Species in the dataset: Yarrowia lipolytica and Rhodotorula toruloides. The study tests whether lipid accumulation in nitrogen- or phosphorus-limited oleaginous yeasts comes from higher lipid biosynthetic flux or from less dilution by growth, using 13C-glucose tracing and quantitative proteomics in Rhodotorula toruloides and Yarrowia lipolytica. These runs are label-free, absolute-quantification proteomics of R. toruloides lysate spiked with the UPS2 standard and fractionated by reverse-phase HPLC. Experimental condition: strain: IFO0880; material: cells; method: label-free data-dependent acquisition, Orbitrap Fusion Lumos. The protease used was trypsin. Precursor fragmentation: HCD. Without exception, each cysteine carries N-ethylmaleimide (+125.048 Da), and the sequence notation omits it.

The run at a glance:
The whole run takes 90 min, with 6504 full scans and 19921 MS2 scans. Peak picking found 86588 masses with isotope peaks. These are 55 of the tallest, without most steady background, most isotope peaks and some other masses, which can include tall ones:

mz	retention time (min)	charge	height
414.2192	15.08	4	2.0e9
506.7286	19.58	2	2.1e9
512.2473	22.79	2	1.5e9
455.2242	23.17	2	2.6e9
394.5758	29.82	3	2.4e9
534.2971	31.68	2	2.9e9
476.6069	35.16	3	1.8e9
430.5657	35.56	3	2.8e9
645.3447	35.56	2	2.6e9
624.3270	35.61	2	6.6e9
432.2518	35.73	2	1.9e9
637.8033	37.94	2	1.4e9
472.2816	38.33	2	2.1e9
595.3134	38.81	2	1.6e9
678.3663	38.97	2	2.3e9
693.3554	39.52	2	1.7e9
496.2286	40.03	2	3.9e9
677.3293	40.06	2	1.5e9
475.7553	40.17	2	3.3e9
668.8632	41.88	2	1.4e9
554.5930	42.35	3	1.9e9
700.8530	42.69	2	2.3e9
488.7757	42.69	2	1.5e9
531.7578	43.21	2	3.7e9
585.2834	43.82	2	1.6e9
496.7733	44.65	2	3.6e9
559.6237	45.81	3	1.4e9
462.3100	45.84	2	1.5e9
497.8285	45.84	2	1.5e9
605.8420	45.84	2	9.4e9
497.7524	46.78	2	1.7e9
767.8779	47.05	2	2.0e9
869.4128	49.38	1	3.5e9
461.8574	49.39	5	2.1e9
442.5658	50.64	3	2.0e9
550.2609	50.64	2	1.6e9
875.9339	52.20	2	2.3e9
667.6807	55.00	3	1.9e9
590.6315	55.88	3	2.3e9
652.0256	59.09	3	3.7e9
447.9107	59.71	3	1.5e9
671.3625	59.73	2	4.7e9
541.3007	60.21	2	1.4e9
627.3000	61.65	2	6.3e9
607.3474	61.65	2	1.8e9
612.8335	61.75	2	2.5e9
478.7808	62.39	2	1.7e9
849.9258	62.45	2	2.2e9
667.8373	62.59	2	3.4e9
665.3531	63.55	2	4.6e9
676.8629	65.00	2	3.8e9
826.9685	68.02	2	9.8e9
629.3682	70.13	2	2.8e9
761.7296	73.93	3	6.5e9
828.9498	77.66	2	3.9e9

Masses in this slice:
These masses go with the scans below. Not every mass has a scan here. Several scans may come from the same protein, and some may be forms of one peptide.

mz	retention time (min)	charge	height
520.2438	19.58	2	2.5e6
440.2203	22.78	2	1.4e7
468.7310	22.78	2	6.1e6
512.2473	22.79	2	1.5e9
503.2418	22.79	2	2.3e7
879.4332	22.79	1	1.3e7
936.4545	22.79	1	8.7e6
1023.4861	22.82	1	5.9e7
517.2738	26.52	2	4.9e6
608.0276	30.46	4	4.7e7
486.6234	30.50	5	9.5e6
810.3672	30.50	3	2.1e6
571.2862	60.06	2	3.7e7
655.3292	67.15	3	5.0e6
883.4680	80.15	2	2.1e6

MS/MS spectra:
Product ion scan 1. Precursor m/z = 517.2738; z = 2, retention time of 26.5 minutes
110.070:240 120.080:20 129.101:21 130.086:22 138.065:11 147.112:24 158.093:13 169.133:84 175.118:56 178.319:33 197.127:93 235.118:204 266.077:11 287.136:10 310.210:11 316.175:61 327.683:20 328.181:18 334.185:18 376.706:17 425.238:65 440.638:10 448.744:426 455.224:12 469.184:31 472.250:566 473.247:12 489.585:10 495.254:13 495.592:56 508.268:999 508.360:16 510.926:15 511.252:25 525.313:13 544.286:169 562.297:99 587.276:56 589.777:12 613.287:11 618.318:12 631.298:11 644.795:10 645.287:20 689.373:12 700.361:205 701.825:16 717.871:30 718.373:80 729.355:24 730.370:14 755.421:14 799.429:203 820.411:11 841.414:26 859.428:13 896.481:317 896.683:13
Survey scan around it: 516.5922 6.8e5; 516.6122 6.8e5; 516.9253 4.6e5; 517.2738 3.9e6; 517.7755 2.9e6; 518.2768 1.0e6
Assigned peaks:
m/z 175.118: y1 +R
m/z 472.250: y4 +PAE
m/z 587.276: y5 +D
m/z 700.361: y6 +L
m/z 799.429: y7 +V
m/z 896.481: y8 +P
m/z 448.744: y8²⁺
m/z 235.118: b2 +HP
m/z 334.185: b3 +V
m/z 562.297: b5 +LD
m/z 859.428: b8 +PAE
m/z 158.093: y1-NH3
m/z 287.136: y2-NH3
m/z 455.224: y4-NH3
m/z 316.175: b3-H2O
m/z 544.286: b5-H2O
m/z 841.414: b8-H2O
m/z 508.268: parent-H2O²⁺
m/z 169.133: internal-PV-CO
m/z 197.127: internal-PV
m/z 310.210: internal-PVL
m/z 425.238: internal-PVLD
m/z 110.070: Imm-H
Assignment: HPVLDPAER, 0.99
Source protein: Uncharacterized protein (FGENESH: predicted gene_7.122, A0A0K3CKZ6)

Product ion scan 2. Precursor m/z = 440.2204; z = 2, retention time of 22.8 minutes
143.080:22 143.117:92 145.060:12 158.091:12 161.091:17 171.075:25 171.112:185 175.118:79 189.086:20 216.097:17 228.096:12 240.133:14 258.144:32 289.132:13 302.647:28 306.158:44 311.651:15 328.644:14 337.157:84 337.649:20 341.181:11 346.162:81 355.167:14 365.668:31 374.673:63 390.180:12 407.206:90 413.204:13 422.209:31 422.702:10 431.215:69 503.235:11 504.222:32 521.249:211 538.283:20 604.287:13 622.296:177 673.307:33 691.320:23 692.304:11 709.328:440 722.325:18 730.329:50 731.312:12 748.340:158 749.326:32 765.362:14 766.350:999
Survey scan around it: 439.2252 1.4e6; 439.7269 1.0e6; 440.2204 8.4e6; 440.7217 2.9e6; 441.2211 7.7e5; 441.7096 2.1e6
Assigned peaks:
m/z 175.118: y1 +R
m/z 306.158: y2 +M
m/z 407.206: y3 +T
m/z 521.249: y4 +N
m/z 622.296: y5 +T
m/z 311.651: y5²⁺
m/z 709.328: y6 +S
m/z 355.167: y6²⁺
m/z 766.350: y7 +G
m/z 171.112: b2 +LG
m/z 258.144: b3 +S
m/z 158.091: y1-NH3
m/z 289.132: y2-NH3
m/z 390.180: y3-NH3
m/z 503.235: y4-H2O
m/z 504.222: y4-NH3
m/z 604.287: y5-H2O
m/z 302.647: y5-H2O²⁺
m/z 691.320: y6-H2O
m/z 692.304: y6-NH3
m/z 346.162: y6-H2O²⁺
m/z 748.340: y7-H2O
m/z 749.326: y7-NH3
m/z 374.673: y7-H2O²⁺
m/z 240.133: b3-H2O
m/z 341.181: b4-H2O
m/z 143.117: a2
m/z 431.215: parent-H2O²⁺
m/z 145.060: internal-GS
m/z 161.091: internal-ST-CO
m/z 171.075: internal-ST-H2O
m/z 189.086: internal-ST
m/z 216.097: internal-TN
Assignment: LGSTNTMR, 0.99
Source protein: Pyruvate kinase (FGENESH: predicted gene_3.225, A0A0K3CAL1)

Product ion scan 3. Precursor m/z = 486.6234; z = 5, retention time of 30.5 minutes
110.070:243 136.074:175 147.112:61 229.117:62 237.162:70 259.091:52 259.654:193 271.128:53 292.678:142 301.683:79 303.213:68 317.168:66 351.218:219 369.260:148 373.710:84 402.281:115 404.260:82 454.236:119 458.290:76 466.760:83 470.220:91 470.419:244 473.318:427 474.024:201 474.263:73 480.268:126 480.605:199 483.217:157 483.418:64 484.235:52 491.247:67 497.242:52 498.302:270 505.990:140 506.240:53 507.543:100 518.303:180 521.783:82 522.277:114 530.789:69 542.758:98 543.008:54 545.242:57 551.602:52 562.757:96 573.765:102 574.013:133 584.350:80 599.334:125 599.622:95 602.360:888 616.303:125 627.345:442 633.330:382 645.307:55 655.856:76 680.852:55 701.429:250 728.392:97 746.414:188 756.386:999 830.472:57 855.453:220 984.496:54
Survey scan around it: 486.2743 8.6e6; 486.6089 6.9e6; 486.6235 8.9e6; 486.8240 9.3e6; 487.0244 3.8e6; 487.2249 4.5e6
Assigned peaks:
m/z 147.112: y1 +K
m/z 303.213: y2 +R
m/z 404.260: y3 +T
m/z 518.303: y4 +N
m/z 259.654: y4²⁺
m/z 633.330: y5 +D
m/z 317.168: y5²⁺
m/z 746.414: y6 +I
m/z 373.710: y6²⁺
m/z 466.760: y8²⁺ +SV
m/z 530.789: y9²⁺ +Q
m/z 680.852: y11²⁺ +YH
m/z 454.236: y11³⁺
m/z 551.602: y13³⁺ +YE
m/z 599.622: y15³⁺ +GS
m/z 645.307: y16³⁺ +H
m/z 616.303: y5-NH3
m/z 521.783: y9-H2O²⁺
m/z 522.277: y9-NH3²⁺
m/z 483.217: parent-NH3⁵⁺
m/z 110.070: Imm-H
m/z 136.074: Imm-Y
m/z 483.418: parent-NH3⁵⁺ M+1
Assignment: M(ox)NFSHGSYEYHQSVIDNTRK, 0.99
Source protein: Pyruvate kinase (FGENESH: predicted gene_3.225, A0A0K3CAL1)
Probably co-isolated: RVIEEEVEAVRK (3+), giving b3 369.260, y3 402.281, y4 473.318, b4 498.302, y5 602.360, b5 627.345, y6 701.429, b6 756.386, y7 830.472, b7 855.453, b8 984.496

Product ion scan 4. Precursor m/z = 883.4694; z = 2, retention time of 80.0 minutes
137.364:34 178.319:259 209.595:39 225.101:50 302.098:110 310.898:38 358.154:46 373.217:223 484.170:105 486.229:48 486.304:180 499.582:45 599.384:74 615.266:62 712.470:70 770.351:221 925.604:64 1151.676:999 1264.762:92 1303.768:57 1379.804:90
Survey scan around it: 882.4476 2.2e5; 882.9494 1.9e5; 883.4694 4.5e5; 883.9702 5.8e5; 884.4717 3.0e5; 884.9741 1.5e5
Assigned peaks:
m/z 373.217: y3 +PTR
m/z 486.304: y4 +L
m/z 599.384: y5 +L
m/z 712.470: y6 +L
m/z 1151.676: y10
m/z 1264.762: y11 +L
m/z 1379.804: y12 +D
m/z 615.266: b6
m/z 484.170: b5-H2O
m/z 302.098: internal-GED
Assignment: EAGEDLPENVLLLPTR, 0.90
Source protein: Peroxisomal ATPase PEX6 (AAT19DRAFT_10571, A0A2S9ZZ64)

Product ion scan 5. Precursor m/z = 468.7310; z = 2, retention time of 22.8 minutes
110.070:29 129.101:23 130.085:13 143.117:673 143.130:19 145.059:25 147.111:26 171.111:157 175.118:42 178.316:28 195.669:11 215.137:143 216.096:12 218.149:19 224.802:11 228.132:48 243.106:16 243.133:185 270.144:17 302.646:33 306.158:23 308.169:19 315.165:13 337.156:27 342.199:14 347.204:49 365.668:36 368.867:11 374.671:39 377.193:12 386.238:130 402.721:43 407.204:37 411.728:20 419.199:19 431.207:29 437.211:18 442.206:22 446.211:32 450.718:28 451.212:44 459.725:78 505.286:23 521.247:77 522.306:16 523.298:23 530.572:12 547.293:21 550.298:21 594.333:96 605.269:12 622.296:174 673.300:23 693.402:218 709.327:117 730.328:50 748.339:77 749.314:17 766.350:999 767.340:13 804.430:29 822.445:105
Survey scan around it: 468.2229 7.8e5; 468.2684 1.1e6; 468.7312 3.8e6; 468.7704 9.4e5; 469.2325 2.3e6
Relative to scan 2, this peptide measures about 57.02 Da heavier. The two peak together, so the shorter may have broken off the longer in the ion source. Recurring here: that scan's y1, y2, y3, y4, y5, y6 and y7. Shifted by that mass: that scan's b2 to 228.132 (b3 here), b3 to 315.165 (b4 here).
Assigned peaks:
m/z 175.118: y1 +R
m/z 306.158: y2 +M
m/z 407.204: y3 +T
m/z 521.247: y4 +N
m/z 622.296: y5 +T
m/z 709.327: y6 +S
m/z 766.350: y7 +G
m/z 171.111: b2 +GL
m/z 228.132: b3 +G
m/z 315.165: b4 +S
m/z 605.269: y5-NH3
m/z 302.646: y5-H2O²⁺
m/z 748.339: y7-H2O
m/z 749.314: y7-NH3
m/z 374.671: y7-H2O²⁺
m/z 143.117: a2
m/z 459.725: parent-H2O²⁺
m/z 145.059: internal-GS
m/z 216.096: internal-TN
Assignment: GLGSTNTMR, 0.99
Source protein: Pyruvate kinase (FGENESH: predicted gene_3.225, A0A0K3CAL1)

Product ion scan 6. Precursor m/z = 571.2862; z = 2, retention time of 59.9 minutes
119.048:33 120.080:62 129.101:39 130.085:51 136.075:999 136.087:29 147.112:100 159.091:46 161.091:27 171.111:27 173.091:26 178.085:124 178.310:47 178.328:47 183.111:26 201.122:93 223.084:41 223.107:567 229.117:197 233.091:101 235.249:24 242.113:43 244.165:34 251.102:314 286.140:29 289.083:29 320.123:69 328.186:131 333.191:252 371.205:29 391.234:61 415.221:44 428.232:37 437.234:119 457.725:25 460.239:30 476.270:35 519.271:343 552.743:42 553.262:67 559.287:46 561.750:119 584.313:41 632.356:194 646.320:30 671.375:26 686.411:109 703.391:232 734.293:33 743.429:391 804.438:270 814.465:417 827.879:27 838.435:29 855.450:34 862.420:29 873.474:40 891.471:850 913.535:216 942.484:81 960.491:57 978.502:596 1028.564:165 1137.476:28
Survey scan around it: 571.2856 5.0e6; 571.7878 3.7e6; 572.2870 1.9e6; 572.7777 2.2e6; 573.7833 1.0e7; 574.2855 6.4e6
Assigned peaks:
m/z 147.112: y1 +K
m/z 333.191: y2 +W
m/z 519.271: y3 +W
m/z 632.356: y4 +I
m/z 703.391: y5 +A
m/z 804.438: y6 +T
m/z 891.471: y7 +S
m/z 978.502: y8 +S
m/z 251.102: b2 +YS
m/z 129.101: y1-H2O
m/z 130.085: y1-NH3
m/z 437.234: y7-H2O²⁺
m/z 960.491: y8-H2O
m/z 233.091: b2-H2O
m/z 320.123: b3-H2O
m/z 223.107: a2
m/z 173.091: internal-TA
m/z 371.205: internal-AIW
m/z 136.075: Imm-Y
m/z 159.091: Imm-W
Assignment: YSSTAIWWK, 0.99
Source protein: Transcription factor (Rt10032_c09g4053, A0A511KJJ2)

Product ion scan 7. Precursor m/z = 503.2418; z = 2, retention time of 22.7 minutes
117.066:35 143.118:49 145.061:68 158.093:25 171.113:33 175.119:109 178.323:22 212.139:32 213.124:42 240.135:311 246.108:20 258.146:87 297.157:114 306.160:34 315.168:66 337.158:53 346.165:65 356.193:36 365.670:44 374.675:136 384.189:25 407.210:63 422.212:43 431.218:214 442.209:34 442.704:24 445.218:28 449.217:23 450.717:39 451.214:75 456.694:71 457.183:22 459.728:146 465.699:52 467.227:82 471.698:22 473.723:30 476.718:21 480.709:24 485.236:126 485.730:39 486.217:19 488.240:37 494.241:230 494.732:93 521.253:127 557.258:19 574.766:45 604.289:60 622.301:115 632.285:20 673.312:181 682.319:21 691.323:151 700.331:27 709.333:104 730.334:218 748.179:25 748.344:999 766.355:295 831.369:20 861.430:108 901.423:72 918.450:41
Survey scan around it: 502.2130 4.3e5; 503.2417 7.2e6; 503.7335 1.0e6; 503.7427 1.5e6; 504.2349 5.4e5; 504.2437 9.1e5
Compared with scan 5, this peptide measures about 69.02 Da heavier. The two peak together, so the shorter may have broken off the longer in the ion source. The peaks in common include scan 5's y1, y2, y3, y4 and y5. Moved by the same mass: scan 5's b4 to 384.189 (b5 here).
Assigned peaks:
m/z 175.119: y1 +R
m/z 306.160: y2 +M
m/z 407.210: y3 +T
m/z 521.253: y4 +N
m/z 622.301: y5 +T
m/z 691.323: y6 +S(-h2o)
m/z 346.165: y6²⁺
m/z 748.344: y7 +G
m/z 374.675: y7²⁺
m/z 861.430: y8 +L
m/z 431.218: y8²⁺
m/z 918.450: y9 +G
m/z 459.728: y9²⁺
m/z 145.061: b2 +SG
m/z 258.146: b3 +L
m/z 315.168: b4 +G
m/z 384.189: b5 +S(-h2o)
m/z 485.236: b6 +T
m/z 700.331: b8 +NT
m/z 831.369: b9 +M
m/z 158.093: y1-NH3
m/z 604.289: y5-H2O
m/z 673.312: y6-H2O
m/z 337.158: y6-H2O²⁺
m/z 730.334: y7-H2O
m/z 365.670: y7-H2O²⁺
m/z 422.212: y8-H2O²⁺
m/z 901.423: y9-NH3
m/z 451.214: y9-NH3²⁺
m/z 240.135: b3-H2O
m/z 297.157: b4-H2O
m/z 467.227: b6-H2O
m/z 682.319: b8-H2O
m/z 117.066: a2
m/z 356.193: a5
m/z 494.241: parent-H2O²⁺
m/z 494.732: parent-NH3²⁺
m/z 143.118: internal-GL-CO
m/z 171.113: internal-GL
Assignment: SGLGS(-h2o)TNTMR, 0.50 / SGLGST(-h2o)NTMR, 0.40
Source protein: Pyruvate kinase (FGENESH: predicted gene_3.225, A0A0K3CAL1)

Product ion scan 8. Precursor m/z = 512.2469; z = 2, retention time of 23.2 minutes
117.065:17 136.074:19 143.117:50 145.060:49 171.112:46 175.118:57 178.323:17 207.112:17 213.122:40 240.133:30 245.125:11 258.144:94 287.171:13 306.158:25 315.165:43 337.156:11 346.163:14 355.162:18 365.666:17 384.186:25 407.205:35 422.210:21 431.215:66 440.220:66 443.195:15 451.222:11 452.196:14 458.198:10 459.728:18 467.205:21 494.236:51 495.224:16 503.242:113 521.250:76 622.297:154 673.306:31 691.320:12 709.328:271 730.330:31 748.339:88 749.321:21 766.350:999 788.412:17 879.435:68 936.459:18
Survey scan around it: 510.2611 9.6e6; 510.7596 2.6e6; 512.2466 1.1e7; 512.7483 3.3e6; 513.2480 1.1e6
Compared with scan 5, the neutral mass is about 87.03 Da heavier. The two peak together, so the shorter may have broken off the longer in the ion source. Recurring here: scan 5's y1, y2, y3, y4, y5, y6 and y7. Moved by the same mass: that scan's b2 to 258.144 (b3 here), b3 to 315.165 (b4 here).
Assigned peaks:
m/z 175.118: y1 +R
m/z 306.158: y2 +M
m/z 407.205: y3 +T
m/z 521.250: y4 +N
m/z 622.297: y5 +T
m/z 709.328: y6 +S
m/z 355.162: y6²⁺
m/z 766.350: y7 +G
m/z 879.435: y8 +L
m/z 440.220: y8²⁺
m/z 936.459: y9 +G
m/z 145.060: b2 +SG
m/z 258.144: b3 +L
m/z 315.165: b4 +G
m/z 503.242: b6 +ST
m/z 691.320: y6-H2O
m/z 346.163: y6-H2O²⁺
m/z 748.339: y7-H2O
m/z 749.321: y7-NH3
m/z 431.215: y8-H2O²⁺
m/z 459.728: y9-H2O²⁺
m/z 240.133: b3-H2O
m/z 384.186: b5-H2O
m/z 117.065: a2
m/z 287.171: a4
m/z 143.117: internal-GL-CO
m/z 171.112: internal-GL
Assignment: SGLGSTNTMR, 0.99
Source protein: Pyruvate kinase (FGENESH: predicted gene_3.225, A0A0K3CAL1)

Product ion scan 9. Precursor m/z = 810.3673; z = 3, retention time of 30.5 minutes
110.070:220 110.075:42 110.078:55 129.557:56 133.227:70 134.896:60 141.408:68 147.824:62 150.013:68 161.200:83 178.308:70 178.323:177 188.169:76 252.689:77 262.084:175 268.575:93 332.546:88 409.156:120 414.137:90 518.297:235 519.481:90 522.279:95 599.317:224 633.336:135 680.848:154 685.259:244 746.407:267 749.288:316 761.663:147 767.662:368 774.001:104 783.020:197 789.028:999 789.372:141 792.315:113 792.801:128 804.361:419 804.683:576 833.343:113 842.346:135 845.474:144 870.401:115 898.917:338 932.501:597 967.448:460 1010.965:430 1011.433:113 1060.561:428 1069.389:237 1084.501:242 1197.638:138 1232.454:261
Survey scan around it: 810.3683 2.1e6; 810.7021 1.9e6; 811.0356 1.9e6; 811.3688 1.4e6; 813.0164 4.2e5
Same neutral mass as scan 3, at another charge and at about the same time. Shared peaks include scan 3's y4, y6 and y11²⁺.
Assigned peaks:
m/z 518.297: y4
m/z 746.407: y6 +ID
m/z 845.474: y7 +V
m/z 932.501: y8 +S
m/z 1060.561: y9 +Q
m/z 599.317: y10²⁺ +H
m/z 680.848: y11²⁺ +Y
m/z 870.401: y14²⁺ +SYE
m/z 898.917: y15²⁺ +G
m/z 967.448: y16²⁺ +H
m/z 1010.965: y17²⁺ +S
m/z 1084.501: y18²⁺ +F
m/z 262.084: b2 +M(ox)N
m/z 409.156: b3 +F
m/z 1069.389: b9
m/z 1232.454: b10 +Y
m/z 685.259: b11²⁺ +H
m/z 749.288: b12²⁺ +Q
m/z 792.801: b13²⁺ +S
m/z 842.346: b14²⁺ +V
m/z 522.279: y9-NH3²⁺
m/z 833.343: b14-H2O²⁺
m/z 789.028: parent-CH4SO³⁺
m/z 804.361: parent-H2O³⁺
m/z 804.683: parent-NH3³⁺
m/z 110.070: Imm-H
Assignment: M(ox)NFSHGSYEYHQSVIDNTRK, 0.99
Source protein: Pyruvate kinase (FGENESH: predicted gene_3.225, A0A0K3CAL1)

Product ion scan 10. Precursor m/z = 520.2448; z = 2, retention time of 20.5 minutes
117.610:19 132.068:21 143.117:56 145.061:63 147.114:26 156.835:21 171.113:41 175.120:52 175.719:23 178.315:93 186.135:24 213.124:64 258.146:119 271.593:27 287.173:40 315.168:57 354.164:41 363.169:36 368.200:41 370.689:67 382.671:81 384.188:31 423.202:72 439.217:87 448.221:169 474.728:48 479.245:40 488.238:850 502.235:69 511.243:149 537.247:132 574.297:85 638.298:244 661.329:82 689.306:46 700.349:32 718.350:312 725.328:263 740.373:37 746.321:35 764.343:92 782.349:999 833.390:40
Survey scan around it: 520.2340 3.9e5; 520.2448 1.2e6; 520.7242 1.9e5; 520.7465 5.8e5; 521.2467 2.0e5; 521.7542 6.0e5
Relative to scan 8, this peptide measures about 16.00 Da heavier. The peaks in common include scan 8's b2, b3, b4 and y1. Shifted by that mass, divided by the ion's charge: that scan's y3 to 423.202, y4 to 537.247, y5 to 638.298, y6 to 725.328, y6²⁺ to 363.169.
Assigned peaks:
m/z 175.120: y1 +R
m/z 423.202: y3 +TM(ox)
m/z 537.247: y4 +N
m/z 638.298: y5 +T
m/z 725.328: y6 +S
m/z 363.169: y6²⁺
m/z 782.349: y7 +G
m/z 448.221: y8²⁺ +L
m/z 145.061: b2 +SG
m/z 258.146: b3 +L
m/z 315.168: b4 +G
m/z 574.297: y5-CH4SO
m/z 661.329: y6-CH4SO
m/z 354.164: y6-H2O²⁺
m/z 718.350: y7-CH4SO
m/z 764.343: y7-H2O
m/z 382.671: y7-H2O²⁺
m/z 439.217: y8-H2O²⁺
m/z 384.188: b5-H2O
m/z 287.173: a4
m/z 511.243: parent-H2O²⁺
m/z 143.117: internal-GL-CO
m/z 171.113: internal-GL
Assignment: SGLGSTNTM(ox)R, 0.99
Source protein: Pyruvate kinase (FGENESH: predicted gene_3.225, A0A0K3CAL1)

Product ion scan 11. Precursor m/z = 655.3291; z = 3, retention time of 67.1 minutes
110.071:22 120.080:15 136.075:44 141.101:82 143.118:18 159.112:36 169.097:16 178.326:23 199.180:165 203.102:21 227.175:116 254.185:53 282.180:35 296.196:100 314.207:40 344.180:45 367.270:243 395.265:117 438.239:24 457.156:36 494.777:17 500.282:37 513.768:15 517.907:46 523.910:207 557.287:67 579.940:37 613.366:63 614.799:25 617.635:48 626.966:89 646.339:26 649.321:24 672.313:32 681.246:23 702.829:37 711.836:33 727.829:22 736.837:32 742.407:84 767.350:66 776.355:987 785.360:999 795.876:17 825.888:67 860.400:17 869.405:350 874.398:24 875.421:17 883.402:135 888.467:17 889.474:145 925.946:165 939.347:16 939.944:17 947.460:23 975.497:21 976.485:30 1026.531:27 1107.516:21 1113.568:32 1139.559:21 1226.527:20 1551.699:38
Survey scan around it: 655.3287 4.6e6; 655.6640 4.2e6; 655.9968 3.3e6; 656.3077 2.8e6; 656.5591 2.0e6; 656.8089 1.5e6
Assigned peaks: none
Assignment: no confident match

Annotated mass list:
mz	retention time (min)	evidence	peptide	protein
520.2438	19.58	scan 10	SGLGSTNTM(ox)R	Pyruvate kinase (A0A0K3CAL1)
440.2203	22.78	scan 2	LGSTNTMR	Pyruvate kinase (A0A0K3CAL1)
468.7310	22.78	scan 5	GLGSTNTMR	Pyruvate kinase (A0A0K3CAL1)
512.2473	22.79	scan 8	SGLGSTNTMR	Pyruvate kinase (A0A0K3CAL1)
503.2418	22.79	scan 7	SGLGS(-h2o)TNTMR (site uncertain)	Pyruvate kinase (A0A0K3CAL1)
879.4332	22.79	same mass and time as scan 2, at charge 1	LGSTNTMR	Pyruvate kinase (A0A0K3CAL1)
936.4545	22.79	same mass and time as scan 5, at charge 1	GLGSTNTMR	Pyruvate kinase (A0A0K3CAL1)
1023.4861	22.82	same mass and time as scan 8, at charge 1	SGLGSTNTMR	Pyruvate kinase (A0A0K3CAL1)
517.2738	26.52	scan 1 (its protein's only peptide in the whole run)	HPVLDPAER	Uncharacterized protein (A0A0K3CKZ6) (rests on one peptide)
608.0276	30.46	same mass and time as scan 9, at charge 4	M(ox)NFSHGSYEYHQSVIDNTRK	Pyruvate kinase (A0A0K3CAL1)
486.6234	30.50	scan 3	M(ox)NFSHGSYEYHQSVIDNTRK	Pyruvate kinase (A0A0K3CAL1)
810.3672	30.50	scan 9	M(ox)NFSHGSYEYHQSVIDNTRK	Pyruvate kinase (A0A0K3CAL1)
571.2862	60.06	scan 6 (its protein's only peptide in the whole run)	YSSTAIWWK	Transcription factor (A0A511KJJ2) (rests on one peptide)
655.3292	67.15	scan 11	unassigned	-
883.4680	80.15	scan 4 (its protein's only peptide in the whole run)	EAGEDLPENVLLLPTR	Peroxisomal ATPase PEX6 (A0A2S9ZZ64) (rests on one peptide)

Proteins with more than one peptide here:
- Scans 2, 3, 5, 7, 8, 9 and 10: 4 peptides of Pyruvate kinase (FGENESH: predicted gene_3.225, A0A0K3CAL1). These scans cover residues 64-83 and 503-512 of its 529 residues.